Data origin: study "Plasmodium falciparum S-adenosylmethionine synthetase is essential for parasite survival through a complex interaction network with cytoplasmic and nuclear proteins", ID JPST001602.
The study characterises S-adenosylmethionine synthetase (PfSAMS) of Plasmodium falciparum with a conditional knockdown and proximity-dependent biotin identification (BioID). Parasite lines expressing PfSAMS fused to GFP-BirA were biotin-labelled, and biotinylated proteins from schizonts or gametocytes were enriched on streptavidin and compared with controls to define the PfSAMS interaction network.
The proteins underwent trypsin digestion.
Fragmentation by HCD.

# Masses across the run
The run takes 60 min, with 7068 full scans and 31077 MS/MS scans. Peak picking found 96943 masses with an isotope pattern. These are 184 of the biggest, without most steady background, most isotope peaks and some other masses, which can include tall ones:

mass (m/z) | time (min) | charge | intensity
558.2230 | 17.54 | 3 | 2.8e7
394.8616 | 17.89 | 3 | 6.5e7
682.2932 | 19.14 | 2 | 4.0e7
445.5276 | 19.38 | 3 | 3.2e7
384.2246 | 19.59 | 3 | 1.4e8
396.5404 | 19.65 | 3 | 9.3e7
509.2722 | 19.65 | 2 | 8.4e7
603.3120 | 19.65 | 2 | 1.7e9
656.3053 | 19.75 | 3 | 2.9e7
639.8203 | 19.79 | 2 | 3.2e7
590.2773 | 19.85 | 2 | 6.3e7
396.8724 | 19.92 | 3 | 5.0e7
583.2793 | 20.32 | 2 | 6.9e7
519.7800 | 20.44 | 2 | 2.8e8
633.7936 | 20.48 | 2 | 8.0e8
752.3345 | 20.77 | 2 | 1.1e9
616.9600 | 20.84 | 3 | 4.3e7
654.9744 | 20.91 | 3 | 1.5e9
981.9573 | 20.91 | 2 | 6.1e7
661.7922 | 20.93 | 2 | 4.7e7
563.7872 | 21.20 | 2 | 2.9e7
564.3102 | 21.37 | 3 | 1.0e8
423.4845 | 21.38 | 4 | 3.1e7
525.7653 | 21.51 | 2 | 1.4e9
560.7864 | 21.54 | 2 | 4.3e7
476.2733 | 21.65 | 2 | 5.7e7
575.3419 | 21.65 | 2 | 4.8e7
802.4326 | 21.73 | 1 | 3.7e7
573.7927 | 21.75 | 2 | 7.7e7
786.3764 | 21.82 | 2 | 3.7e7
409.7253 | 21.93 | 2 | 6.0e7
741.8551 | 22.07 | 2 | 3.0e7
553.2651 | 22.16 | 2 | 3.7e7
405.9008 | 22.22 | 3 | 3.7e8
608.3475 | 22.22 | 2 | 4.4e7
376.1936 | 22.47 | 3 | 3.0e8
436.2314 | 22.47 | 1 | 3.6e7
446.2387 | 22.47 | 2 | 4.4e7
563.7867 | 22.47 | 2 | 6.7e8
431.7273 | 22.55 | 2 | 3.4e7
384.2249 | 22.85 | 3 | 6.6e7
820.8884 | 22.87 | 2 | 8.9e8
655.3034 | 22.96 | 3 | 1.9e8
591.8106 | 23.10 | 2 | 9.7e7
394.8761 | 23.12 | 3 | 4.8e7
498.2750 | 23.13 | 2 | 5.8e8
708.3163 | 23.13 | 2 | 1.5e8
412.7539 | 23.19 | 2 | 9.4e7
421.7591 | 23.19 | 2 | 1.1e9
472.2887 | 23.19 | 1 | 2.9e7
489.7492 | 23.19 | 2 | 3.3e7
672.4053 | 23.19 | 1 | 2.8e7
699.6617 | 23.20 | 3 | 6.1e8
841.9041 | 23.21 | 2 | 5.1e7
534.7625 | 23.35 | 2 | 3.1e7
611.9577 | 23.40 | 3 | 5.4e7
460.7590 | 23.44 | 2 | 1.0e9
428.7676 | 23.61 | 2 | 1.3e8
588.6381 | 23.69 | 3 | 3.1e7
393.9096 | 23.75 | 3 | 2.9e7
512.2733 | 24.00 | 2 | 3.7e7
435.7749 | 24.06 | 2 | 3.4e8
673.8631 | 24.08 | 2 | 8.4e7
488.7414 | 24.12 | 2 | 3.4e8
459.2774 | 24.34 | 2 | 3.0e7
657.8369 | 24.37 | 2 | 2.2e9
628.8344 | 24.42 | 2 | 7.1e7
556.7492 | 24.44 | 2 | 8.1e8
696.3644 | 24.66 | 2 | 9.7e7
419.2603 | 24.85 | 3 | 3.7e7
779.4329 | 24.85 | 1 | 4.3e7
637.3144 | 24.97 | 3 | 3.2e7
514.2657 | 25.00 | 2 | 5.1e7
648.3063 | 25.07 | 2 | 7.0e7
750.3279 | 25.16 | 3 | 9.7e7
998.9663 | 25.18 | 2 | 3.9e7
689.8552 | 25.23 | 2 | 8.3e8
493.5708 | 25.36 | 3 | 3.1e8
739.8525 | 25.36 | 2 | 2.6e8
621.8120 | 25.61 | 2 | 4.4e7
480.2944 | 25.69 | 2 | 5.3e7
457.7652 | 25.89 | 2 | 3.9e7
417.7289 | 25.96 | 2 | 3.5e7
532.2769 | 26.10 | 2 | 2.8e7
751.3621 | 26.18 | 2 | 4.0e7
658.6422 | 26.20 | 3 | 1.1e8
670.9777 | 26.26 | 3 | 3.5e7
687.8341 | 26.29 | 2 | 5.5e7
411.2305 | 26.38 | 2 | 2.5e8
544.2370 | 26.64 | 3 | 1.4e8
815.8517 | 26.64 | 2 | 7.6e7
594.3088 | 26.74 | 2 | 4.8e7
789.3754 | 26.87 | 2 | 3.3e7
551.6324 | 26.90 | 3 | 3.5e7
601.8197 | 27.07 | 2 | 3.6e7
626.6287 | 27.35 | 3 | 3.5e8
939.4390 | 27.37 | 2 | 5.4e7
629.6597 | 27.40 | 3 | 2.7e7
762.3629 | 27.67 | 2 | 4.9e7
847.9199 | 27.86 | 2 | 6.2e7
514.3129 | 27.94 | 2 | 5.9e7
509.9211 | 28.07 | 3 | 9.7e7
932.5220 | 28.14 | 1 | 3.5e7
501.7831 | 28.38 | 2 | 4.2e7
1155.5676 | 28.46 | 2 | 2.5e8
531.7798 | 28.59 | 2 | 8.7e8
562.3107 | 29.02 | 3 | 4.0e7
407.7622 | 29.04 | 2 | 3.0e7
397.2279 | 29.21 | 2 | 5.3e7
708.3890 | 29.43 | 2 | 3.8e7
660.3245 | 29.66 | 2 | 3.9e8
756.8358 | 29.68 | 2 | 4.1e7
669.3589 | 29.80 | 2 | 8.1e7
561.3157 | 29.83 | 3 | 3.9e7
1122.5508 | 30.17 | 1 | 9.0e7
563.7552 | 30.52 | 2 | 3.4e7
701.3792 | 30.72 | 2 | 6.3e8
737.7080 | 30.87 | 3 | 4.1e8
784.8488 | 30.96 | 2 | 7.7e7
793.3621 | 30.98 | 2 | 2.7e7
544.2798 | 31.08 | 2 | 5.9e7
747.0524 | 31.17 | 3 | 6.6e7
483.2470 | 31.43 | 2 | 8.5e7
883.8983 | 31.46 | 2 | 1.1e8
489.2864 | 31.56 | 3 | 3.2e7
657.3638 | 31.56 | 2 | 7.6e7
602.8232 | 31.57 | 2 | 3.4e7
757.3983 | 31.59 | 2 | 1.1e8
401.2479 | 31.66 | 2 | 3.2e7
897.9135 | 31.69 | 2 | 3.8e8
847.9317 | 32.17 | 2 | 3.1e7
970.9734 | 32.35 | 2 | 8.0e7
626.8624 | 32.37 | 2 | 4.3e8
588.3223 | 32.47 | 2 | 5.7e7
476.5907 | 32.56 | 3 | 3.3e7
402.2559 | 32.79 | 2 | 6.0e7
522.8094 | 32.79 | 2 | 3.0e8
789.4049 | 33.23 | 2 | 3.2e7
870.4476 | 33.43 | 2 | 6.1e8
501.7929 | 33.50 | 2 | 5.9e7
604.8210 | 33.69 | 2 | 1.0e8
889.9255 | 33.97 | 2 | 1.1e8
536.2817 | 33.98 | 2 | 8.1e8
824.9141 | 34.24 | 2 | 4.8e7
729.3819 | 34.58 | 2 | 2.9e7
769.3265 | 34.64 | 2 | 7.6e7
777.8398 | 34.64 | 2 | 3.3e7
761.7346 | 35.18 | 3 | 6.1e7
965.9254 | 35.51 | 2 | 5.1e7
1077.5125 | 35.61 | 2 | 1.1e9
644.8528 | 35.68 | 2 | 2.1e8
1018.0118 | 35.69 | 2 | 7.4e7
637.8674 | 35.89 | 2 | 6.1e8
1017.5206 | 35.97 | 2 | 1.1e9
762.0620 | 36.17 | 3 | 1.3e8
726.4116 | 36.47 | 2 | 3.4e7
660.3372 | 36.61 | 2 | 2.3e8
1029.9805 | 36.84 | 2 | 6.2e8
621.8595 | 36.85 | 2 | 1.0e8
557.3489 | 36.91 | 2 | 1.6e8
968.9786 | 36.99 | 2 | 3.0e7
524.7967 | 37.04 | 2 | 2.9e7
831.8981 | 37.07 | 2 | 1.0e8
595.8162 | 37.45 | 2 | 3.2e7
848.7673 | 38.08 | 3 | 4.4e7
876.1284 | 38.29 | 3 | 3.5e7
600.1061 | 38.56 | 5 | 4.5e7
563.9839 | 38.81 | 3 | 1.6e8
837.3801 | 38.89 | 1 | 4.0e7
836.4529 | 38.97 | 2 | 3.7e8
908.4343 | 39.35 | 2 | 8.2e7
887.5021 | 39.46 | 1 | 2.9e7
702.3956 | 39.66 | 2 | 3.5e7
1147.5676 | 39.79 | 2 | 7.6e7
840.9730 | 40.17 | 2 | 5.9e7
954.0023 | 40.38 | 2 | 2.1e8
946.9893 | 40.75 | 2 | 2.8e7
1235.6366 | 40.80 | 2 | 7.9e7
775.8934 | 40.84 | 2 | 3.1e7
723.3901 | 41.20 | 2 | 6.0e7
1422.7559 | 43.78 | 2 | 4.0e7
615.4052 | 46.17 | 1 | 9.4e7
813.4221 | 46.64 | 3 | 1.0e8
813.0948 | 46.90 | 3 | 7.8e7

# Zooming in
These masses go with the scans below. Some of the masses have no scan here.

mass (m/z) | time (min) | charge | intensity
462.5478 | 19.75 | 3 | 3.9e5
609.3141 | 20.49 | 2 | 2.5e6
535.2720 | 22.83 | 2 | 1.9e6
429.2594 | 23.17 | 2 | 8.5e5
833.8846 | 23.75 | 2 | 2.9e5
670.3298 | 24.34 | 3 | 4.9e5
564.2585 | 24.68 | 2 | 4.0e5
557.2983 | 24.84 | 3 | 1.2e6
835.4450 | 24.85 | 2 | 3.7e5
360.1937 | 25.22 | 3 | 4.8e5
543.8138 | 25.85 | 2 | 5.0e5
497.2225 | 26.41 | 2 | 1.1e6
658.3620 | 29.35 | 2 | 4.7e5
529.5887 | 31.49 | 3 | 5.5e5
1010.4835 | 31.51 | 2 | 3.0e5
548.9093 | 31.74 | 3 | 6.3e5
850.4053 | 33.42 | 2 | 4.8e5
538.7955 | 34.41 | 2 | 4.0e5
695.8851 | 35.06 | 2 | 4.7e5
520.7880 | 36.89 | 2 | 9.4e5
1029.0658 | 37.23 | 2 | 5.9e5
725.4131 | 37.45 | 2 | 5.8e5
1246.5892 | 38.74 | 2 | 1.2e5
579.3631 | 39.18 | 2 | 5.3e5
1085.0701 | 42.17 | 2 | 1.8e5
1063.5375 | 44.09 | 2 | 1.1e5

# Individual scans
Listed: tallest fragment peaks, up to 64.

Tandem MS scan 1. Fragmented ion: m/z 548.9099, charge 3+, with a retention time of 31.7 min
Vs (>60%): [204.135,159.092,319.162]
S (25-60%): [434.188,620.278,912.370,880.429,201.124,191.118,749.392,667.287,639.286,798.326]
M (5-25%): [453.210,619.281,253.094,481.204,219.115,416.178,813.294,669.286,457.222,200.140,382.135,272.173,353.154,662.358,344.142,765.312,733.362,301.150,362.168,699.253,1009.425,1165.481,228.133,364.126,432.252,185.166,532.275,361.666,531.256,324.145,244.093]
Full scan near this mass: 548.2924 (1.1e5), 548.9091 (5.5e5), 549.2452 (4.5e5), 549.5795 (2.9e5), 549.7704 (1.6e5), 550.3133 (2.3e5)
Putative peptide: VEDHWMNLWDN[Deamidated]GK 0.99
Peak identities: y2 = 204.135, imm. W = 159.092, y3 = 319.162, y4 = 434.188, y5 = 620.278, b7 = 912.370, a2 = 201.124, b5 = 667.287, a5 = 639.286, b6 = 798.326, a4 = 453.210, internal DH = 253.094, b4 = 481.204, y4-H2O = 416.178, internal EDH = 382.135, b3 = 344.142, y6 = 733.362, y3-H2O = 301.150, internal EDH-H2O = 364.126, internal HW = 324.145

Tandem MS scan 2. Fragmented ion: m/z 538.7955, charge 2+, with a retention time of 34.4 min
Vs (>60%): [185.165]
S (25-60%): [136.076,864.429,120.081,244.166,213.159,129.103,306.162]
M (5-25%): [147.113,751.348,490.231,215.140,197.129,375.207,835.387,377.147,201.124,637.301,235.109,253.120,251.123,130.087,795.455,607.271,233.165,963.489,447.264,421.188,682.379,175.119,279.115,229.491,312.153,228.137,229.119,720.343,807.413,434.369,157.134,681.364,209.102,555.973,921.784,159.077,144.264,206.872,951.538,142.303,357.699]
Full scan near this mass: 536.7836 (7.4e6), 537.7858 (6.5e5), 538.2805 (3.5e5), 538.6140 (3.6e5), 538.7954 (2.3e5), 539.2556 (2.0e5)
Putative peptide: LVINFDMPK 0.99
Peak identities: a2 = 185.165, y7 = 864.429, imm. F = 120.081, y2 = 244.166, b2 = 213.159, y1-H2O = 129.103, y1 = 147.113, y6 = 751.348, y4 = 490.231, y3 = 375.207, internal NFD = 377.147, y5 = 637.301, y1-NH3 = 130.087, y8 = 963.489

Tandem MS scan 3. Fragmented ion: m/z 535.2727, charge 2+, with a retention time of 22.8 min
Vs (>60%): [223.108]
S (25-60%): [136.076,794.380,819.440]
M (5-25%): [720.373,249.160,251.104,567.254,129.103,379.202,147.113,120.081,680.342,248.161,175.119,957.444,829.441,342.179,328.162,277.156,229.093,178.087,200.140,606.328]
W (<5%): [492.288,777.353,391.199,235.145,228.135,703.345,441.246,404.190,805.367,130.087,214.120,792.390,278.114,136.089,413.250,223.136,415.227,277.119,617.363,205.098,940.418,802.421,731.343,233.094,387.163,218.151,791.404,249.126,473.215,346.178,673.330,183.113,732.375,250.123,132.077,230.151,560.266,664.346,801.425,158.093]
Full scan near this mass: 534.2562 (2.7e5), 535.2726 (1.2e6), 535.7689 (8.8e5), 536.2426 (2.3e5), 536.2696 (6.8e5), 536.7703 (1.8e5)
Putative peptide: SYVNNIMTK 0.99
Peak identities: a2 = 223.108, imm. Y = 136.076, y7 = 819.440, y6 = 720.373, b2 = 251.104, y1-H2O = 129.103, y3 = 379.202, y1 = 147.113, y2 = 248.161, internal NNI = 342.179, internal VNN = 328.162, internal NN = 229.093, internal NI-CO = 200.140, y5 = 606.328, y4 = 492.288, internal NI = 228.135, y6-NH3 = 703.345, internal VNNI = 441.246, y1-NH3 = 130.087, internal VN = 214.120, y7-NH3 = 802.421, b2-H2O = 233.094, internal IMT = 346.178, b6-H2O = 673.330, y2-H2O = 230.151, y7-H2O = 801.425

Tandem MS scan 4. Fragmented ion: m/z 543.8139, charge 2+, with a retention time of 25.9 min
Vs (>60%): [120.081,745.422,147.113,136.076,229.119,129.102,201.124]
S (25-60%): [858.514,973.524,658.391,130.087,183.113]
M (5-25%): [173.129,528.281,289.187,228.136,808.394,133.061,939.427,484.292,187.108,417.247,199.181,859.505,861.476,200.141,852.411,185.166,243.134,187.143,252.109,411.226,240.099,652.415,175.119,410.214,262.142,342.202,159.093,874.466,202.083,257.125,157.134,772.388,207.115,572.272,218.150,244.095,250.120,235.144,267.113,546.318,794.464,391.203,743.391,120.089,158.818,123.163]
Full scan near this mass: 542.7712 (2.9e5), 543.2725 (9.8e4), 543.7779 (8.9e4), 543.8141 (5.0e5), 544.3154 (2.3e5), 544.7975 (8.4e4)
Putative peptide: LDLSIQQAAK 0.99
Peak identities: y7 = 745.422, y1 = 147.113, b2 = 229.119, y1-H2O = 129.102, a2 = 201.124, y8 = 858.514, y9 = 973.524, y6 = 658.391, y1-NH3 = 130.087, y5-NH3 = 528.281, y3 = 289.187, y4 = 417.247, y2-H2O = 200.141, b4-H2O = 411.226, b3 = 342.202, internal QQ = 257.125, y2 = 218.150

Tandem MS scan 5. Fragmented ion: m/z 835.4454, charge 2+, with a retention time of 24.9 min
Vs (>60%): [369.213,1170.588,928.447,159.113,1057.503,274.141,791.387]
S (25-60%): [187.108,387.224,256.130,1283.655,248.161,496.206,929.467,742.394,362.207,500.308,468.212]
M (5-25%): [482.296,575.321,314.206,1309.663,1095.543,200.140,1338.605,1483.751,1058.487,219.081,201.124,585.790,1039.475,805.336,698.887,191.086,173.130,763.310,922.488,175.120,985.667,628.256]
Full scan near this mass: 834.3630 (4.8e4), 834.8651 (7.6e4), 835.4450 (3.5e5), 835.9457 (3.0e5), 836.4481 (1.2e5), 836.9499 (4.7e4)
Putative peptide: SVSIILEHSENVNTK 0.99
Peak identities: b4-H2O = 369.213, y10 = 1170.588, y8 = 928.447, a2 = 159.113, y9 = 1057.503, b3 = 274.141, y7 = 791.387, b2 = 187.108, b4 = 387.224, b3-H2O = 256.130, y11 = 1283.655, y2 = 248.161, y13++ = 742.394, y3 = 362.207, b5 = 500.308, b5-H2O = 482.296, y5 = 575.321, internal SII = 314.206, y13 = 1483.751, internal SI = 201.124, y10++ = 585.790, y9-H2O = 1039.475, y12++ = 698.887, internal SI-CO = 173.130

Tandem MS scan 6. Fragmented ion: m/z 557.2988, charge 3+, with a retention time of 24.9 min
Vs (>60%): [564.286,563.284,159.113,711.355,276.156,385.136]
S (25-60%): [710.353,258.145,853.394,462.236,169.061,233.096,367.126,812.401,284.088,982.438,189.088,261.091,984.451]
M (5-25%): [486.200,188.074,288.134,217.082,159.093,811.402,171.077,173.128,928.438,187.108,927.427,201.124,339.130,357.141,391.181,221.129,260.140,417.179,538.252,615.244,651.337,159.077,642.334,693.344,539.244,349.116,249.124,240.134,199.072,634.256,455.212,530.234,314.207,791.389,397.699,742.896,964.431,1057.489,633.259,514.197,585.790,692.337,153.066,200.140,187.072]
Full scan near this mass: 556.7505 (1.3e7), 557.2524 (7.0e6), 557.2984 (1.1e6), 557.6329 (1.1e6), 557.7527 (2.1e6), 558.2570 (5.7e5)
The same neutral mass as scan 5, at another charge and at about the same time. Recurring here: scan 5's b2, y7, y9 and y10++.
Putative peptide: SVSIILEHSENVNTK 0.90
Peak identities: a2 = 159.113, b2 = 187.108, y11++ = 642.334, y7 = 791.389, y9 = 1057.489, y10++ = 585.790
Likely co-fragmented peptide: EGDTFTWEK, 2+, precursor 556.75. Ions: b2 = 187.072, y2 = 276.156, y3 = 462.236, y4 = 563.284, y5 = 710.353, y6 = 811.402

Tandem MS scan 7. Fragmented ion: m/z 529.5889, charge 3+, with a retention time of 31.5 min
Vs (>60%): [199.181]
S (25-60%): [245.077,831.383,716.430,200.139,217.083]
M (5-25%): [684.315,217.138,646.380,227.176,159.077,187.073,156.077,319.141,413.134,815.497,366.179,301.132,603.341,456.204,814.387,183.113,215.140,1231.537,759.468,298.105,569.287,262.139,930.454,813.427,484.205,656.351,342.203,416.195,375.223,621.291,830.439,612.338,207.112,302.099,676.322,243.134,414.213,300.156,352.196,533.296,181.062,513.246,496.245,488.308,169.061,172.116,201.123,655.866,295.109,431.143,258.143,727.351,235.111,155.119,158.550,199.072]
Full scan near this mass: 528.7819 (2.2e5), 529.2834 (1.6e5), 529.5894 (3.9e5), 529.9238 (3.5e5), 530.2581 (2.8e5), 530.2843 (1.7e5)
Putative peptide: IIEGEDVFDLHYH 0.99
Peak identities: a2 = 199.181, y6 = 831.383, y5 = 684.315, b2 = 227.176, y1 = 156.077, y2 = 319.141, internal DLH = 366.179, y2-H2O = 301.132, y3 = 456.204, y10 = 1231.537, y4 = 569.287, y7 = 930.454, y6++ = 416.195, internal GED = 302.099, internal LHY = 414.213, internal IEG = 300.156, internal FDLH = 513.246, internal EGED = 431.143

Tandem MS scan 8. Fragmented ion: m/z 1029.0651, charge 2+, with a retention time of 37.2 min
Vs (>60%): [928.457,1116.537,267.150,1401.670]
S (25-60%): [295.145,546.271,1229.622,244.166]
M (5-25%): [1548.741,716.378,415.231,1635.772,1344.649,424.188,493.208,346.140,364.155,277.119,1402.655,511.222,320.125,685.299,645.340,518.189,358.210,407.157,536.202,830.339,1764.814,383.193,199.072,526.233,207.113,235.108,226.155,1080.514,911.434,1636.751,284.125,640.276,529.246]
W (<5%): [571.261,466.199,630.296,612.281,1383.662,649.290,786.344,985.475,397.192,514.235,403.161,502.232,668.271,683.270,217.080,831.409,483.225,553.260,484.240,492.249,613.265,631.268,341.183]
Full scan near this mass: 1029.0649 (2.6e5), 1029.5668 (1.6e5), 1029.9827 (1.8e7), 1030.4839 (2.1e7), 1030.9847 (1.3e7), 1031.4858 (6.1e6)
Putative peptide: unidentified

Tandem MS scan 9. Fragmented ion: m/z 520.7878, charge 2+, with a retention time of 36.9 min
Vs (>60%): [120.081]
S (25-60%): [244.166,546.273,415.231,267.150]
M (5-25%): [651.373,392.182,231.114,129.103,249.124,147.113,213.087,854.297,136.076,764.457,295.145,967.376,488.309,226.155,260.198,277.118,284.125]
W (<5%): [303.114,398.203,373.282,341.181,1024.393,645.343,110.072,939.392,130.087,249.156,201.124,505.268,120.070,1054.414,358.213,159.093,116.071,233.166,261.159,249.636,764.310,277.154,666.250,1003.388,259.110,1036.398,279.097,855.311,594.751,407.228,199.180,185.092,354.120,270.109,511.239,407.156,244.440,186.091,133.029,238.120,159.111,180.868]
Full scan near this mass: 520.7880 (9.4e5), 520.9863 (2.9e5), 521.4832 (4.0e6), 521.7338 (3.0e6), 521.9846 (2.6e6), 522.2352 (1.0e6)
Putative peptide: EFLYDLIK 0.99
Peak identities: imm. F = 120.081, y5 = 651.373, internal LYD = 392.182, y1-H2O = 129.103, a2 = 249.124, y1 = 147.113, imm. Y = 136.076, y6 = 764.457, y4 = 488.309, y2 = 260.198, b2 = 277.118, y3 = 373.282, y1-NH3 = 130.087, internal LYDL = 505.268, b2-H2O = 259.110

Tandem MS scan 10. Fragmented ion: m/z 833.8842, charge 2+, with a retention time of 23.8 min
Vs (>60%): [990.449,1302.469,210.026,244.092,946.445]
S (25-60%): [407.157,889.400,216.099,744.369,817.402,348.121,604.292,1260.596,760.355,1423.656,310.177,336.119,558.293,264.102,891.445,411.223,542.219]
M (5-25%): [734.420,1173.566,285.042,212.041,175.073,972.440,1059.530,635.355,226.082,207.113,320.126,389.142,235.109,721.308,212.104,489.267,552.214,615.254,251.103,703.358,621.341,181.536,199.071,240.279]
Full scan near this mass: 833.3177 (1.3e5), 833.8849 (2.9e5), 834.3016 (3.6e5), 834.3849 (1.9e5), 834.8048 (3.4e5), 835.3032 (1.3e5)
Putative peptide: NEYSNLENVDNEVK 0.99
Peak identities: b2 = 244.092, y8 = 946.445, b3 = 407.157, a2 = 216.099, y7 = 817.402, y5 = 604.292, y11 = 1260.596, y12 = 1423.656, y10 = 1173.566, y9 = 1059.530, b2-H2O = 226.082, b3-H2O = 389.142, b6 = 721.308, y4 = 489.267, y6 = 703.358

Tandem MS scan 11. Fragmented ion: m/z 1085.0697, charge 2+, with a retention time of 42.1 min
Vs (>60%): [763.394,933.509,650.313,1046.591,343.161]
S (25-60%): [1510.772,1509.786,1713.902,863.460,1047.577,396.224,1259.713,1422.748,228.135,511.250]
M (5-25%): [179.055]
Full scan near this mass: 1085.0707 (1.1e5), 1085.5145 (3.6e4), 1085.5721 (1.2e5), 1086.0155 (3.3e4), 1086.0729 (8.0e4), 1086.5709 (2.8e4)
Putative peptide: LNDLGFSYNVIAVLGSQSSGK 0.99
Peak identities: y8 = 763.394, y10 = 933.509, y7 = 650.313, y11 = 1046.591, b3 = 343.161, y15 = 1509.786, y17 = 1713.902, y13 = 1259.713, y14 = 1422.748, b2 = 228.135

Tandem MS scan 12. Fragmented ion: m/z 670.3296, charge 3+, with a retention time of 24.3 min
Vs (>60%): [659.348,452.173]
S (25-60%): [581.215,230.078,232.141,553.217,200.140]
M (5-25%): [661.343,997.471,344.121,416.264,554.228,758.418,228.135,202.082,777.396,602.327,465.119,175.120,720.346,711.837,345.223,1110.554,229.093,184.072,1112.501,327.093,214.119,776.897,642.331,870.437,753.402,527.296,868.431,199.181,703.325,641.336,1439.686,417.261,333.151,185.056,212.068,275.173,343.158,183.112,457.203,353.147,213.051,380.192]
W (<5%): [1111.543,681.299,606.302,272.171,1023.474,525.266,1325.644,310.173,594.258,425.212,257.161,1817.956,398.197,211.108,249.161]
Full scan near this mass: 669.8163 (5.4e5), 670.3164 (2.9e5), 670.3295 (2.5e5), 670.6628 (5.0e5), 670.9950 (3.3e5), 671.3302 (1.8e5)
Putative peptide: NDNIINNTIEDHNNLQK 0.99
Peak identities: b2 = 230.078, y8 = 997.471, b3 = 344.121, a2 = 202.082, y13++ 13C = 777.396, y12++ = 720.346, y12-NH3++ = 711.837, y9 = 1110.554, b3-NH3 = 327.093, y13++ = 776.897, y6 = 753.402, y7 = 868.431, y12 = 1439.686, b2-H2O = 212.068, y2 = 275.173, b4 = 457.203, b2-NH3 = 213.051, y10++ = 606.302, y11 = 1325.644, y2-H2O = 257.161

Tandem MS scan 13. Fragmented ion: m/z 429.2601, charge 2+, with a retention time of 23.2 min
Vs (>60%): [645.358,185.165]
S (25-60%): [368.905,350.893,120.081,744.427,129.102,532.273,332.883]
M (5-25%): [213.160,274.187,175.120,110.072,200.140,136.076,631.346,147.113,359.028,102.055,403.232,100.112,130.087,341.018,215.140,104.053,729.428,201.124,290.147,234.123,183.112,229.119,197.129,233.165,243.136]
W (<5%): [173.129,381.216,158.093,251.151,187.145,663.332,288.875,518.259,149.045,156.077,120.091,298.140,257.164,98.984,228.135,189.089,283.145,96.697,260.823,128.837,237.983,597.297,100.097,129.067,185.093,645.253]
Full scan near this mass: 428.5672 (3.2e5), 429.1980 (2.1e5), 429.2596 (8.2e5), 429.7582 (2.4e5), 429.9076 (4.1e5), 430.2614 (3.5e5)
Putative peptide: IVIEEVR 0.90; or IVLELDR 0.05
Peak identities under the best match: y5 = 645.358, a2 = 185.165, y6 = 744.427, y4 = 532.273, b2 = 213.160, y2 = 274.187, y1 = 175.120, imm. E = 102.055, y3 = 403.232, internal IE-CO = 215.140, internal EV-CO = 201.124, internal EV = 229.119, internal IE = 243.136, y1-NH3 = 158.093, y2-NH3 = 257.164

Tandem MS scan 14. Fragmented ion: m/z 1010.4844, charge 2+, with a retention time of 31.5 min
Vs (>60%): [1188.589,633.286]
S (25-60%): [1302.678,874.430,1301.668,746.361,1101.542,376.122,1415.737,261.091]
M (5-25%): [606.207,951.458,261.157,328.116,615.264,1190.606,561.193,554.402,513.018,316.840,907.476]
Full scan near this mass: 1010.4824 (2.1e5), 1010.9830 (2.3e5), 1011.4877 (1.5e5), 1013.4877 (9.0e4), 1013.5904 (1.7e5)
Putative peptide: MEDTELLSNIQIQEDNK 0.99
Peak identities: y10 = 1188.589, y5 = 633.286, y11 13C = 1302.678, y7 = 874.430, y11 = 1301.668, y6 = 746.361, y9 = 1101.542, b3 = 376.122, b2 = 261.091, b5 = 606.207, y2 = 261.157, y5-H2O = 615.264

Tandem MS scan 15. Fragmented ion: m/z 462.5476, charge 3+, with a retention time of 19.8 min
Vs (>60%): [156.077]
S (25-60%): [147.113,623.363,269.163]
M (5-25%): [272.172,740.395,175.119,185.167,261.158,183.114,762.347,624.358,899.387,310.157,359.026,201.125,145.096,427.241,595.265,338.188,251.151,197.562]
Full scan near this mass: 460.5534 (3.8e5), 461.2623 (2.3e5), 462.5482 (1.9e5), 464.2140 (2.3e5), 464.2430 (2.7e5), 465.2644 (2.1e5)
Putative peptide: unassigned

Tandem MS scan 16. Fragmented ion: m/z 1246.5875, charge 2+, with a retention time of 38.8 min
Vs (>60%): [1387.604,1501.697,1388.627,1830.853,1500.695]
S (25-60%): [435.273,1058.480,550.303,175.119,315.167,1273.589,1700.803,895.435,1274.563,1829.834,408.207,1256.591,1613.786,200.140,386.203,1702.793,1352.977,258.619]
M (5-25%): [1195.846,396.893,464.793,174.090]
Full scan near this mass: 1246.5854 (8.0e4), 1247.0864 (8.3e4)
Putative peptide: NSLANYESLLNNTYTEDDFIR 0.99
Peak identities: y11 = 1387.604, y12 13C = 1501.697, y15 13C = 1830.853, y12 = 1500.695, y3 = 435.273, y8 = 1058.480, y4 = 550.303, y1 = 175.119, b3 = 315.167, y10 = 1273.589, y14 = 1700.803, y15 = 1829.834, y13 = 1613.786, b4 = 386.203, a2 = 174.090

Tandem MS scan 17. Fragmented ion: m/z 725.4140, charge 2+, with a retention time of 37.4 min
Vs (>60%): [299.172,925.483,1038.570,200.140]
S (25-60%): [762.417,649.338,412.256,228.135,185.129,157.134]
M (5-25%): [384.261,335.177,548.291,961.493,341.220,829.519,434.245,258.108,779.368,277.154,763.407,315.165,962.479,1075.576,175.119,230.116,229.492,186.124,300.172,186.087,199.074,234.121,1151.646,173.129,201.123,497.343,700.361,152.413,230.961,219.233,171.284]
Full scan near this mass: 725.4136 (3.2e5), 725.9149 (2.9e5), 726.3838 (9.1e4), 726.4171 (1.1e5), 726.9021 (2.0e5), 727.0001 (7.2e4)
Putative peptide: LANILYITNVGMK 0.99
Peak identities: b3 = 299.172, y8 = 925.483, y9 = 1038.570, internal NI-CO = 200.140, y7 = 762.417, y6 = 649.338, b4 = 412.256, internal NI = 228.135, b2 = 185.129, a2 = 157.134, a4 = 384.261, y3 = 335.177, y5 = 548.291, internal NIL = 341.220, y4 = 434.245, internal LY = 277.154, internal TNV = 315.165, internal AN = 186.087, y10 = 1151.646

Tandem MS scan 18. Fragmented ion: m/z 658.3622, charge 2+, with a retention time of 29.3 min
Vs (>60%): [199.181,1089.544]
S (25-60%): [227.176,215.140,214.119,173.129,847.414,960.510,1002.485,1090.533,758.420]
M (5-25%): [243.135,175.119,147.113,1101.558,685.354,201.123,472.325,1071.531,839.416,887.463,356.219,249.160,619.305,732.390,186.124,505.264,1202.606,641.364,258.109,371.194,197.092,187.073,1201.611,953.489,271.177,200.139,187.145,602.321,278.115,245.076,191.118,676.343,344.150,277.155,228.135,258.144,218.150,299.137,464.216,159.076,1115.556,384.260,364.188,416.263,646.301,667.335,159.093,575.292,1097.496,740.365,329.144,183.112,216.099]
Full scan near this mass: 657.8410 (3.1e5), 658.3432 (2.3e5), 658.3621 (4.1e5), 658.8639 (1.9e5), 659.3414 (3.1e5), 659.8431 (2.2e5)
Putative peptide: IIELDLNTQEK 0.99
Peak identities: a2 = 199.181, y9 = 1089.544, b2 = 227.176, y7 = 847.414, y8 = 960.510, y1 = 147.113, y9-H2O = 1071.531, b3 = 356.219, y5 = 619.305, y6 = 732.390, y4 = 505.264, y2-H2O = 258.144

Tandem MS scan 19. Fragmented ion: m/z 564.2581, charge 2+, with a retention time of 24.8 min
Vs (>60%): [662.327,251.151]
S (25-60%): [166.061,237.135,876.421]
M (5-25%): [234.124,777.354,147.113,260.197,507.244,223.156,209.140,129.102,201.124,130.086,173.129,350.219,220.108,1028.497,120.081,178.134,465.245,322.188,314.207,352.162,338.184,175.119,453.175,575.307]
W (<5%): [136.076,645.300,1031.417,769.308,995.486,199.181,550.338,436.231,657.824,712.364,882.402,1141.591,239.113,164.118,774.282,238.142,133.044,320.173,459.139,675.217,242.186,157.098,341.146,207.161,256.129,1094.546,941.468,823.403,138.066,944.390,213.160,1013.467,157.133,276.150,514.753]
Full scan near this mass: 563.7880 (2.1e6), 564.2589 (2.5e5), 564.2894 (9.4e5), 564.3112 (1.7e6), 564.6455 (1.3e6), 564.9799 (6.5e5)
Putative peptide: C[Carbamidomethyl]DNSYDLLK 0.90
Peak identities: y1 = 147.113, y2 = 260.197, y1-H2O = 129.102, y1-NH3 = 130.086, imm. Y = 136.076, a1 = 133.044, y2-H2O = 242.186
Likely co-fragmented peptide: LHVDPENFR, 2+, precursor 563.79. Ions: y1 = 175.119, b2 = 251.151, y2 = 322.188, b3 = 350.219, y3 = 436.231, b4 = 465.245, y5 = 662.327, y6 = 777.354, y7 = 876.421

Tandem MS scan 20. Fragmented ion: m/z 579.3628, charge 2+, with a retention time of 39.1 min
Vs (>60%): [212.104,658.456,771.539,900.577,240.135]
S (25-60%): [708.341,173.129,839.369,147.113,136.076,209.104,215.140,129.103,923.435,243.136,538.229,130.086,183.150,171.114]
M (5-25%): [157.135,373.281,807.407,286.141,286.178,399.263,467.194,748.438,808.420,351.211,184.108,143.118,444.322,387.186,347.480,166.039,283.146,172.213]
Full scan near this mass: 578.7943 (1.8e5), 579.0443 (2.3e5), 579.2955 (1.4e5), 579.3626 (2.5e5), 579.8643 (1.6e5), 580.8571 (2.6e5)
Putative peptide: GSIELTLALIK 0.99
Peak identities: y6 = 658.456, y7 = 771.539, y8 = 900.577, b3-H2O = 240.135, y1 = 147.113, y1-H2O = 129.103, y1-NH3 = 130.086, y3 = 373.281, internal TLA = 286.178, internal LTLA = 399.263, y4 = 444.322, b4 = 387.186

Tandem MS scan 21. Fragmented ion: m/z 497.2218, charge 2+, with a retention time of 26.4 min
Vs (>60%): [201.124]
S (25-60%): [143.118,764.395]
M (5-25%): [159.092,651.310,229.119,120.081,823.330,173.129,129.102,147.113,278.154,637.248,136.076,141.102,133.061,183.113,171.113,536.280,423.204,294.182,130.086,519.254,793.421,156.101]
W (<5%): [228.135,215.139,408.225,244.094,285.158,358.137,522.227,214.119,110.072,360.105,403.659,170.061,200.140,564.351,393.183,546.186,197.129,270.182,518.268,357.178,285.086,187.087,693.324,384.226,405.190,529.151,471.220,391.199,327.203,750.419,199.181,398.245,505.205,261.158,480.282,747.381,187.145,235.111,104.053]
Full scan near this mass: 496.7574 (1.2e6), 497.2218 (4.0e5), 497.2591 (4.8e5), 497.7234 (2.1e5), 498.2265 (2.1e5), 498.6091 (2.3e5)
Putative peptide: GLWDEDMK 0.99
Peak identities: a2 = 143.118, imm. W = 159.092, y6 = 823.330, y1-H2O = 129.102, y1 = 147.113, y2 = 278.154, y5 = 637.248, b2 = 171.113, y1-NH3 = 130.086, y4 = 522.227, internal DED = 360.105, y6-NH3++ = 403.659, y3 = 393.183, internal WDED = 546.186, y4-NH3 = 505.205, imm. M = 104.053

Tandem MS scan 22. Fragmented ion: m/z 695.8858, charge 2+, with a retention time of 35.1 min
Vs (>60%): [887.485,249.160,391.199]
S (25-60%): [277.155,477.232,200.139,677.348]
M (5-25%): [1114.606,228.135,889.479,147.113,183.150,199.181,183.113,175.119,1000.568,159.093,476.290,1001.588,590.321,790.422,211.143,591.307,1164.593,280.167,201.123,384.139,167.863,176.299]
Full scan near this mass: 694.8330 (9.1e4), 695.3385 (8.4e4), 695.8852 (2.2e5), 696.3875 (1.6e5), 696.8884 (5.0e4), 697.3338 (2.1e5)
Putative peptide: YLNLPISITNDK 0.99
Peak identities: y8 = 887.485, a2 = 249.160, b3 = 391.199, b2 = 277.155, y4 = 477.232, internal LN-CO = 200.139, y6 = 677.348, y10 = 1114.606, internal LN = 228.135, y1 = 147.113, internal LP-CO = 183.150, internal IS-H2O = 183.113, y9 = 1000.568, y5 = 590.321, internal LP = 211.143, internal IS = 201.123

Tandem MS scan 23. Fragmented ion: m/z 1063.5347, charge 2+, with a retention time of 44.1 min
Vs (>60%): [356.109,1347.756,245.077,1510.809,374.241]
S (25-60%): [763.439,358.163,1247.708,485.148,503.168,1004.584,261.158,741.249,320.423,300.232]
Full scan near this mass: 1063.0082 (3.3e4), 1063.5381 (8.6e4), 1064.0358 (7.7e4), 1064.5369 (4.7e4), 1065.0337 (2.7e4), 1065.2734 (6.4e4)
Putative peptide: EEDELYTELIQFEILNK 0.90
Peak identities: b3-H2O = 356.109, y11 = 1347.756, internal ED = 245.077, y12 = 1510.809, y3 = 374.241, y6 = 763.439, internal DEL = 358.163, b4-H2O = 485.148, b4 = 503.168, y8 = 1004.584, y2 = 261.158

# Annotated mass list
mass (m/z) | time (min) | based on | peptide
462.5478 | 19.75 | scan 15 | unassigned
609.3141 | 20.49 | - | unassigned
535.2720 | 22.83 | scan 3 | SYVNNIMTK
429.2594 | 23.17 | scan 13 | IVIEEVR
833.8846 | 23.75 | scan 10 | NEYSNLENVDNEVK
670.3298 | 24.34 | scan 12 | NDNIINNTIEDHNNLQK
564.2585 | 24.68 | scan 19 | C[Carbamidomethyl]DNSYDLLK
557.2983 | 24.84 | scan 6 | SVSIILEHSENVNTK
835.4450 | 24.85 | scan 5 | SVSIILEHSENVNTK
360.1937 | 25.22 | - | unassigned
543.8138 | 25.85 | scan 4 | LDLSIQQAAK
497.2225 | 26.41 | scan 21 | GLWDEDMK
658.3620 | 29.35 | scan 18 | IIELDLNTQEK
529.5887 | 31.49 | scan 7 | IIEGEDVFDLHYH
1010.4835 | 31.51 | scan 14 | MEDTELLSNIQIQEDNK
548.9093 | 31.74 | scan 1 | VEDHWMNLWDN[Deamidated]GK
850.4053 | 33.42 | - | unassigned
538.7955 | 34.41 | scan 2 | LVINFDMPK
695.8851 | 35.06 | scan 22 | YLNLPISITNDK
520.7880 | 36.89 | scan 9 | EFLYDLIK
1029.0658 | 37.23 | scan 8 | unassigned
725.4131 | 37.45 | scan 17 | LANILYITNVGMK
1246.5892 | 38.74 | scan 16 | NSLANYESLLNNTYTEDDFIR
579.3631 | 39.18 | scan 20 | GSIELTLALIK
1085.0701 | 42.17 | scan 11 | LNDLGFSYNVIAVLGSQSSGK
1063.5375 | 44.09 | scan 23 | EEDELYTELIQFEILNK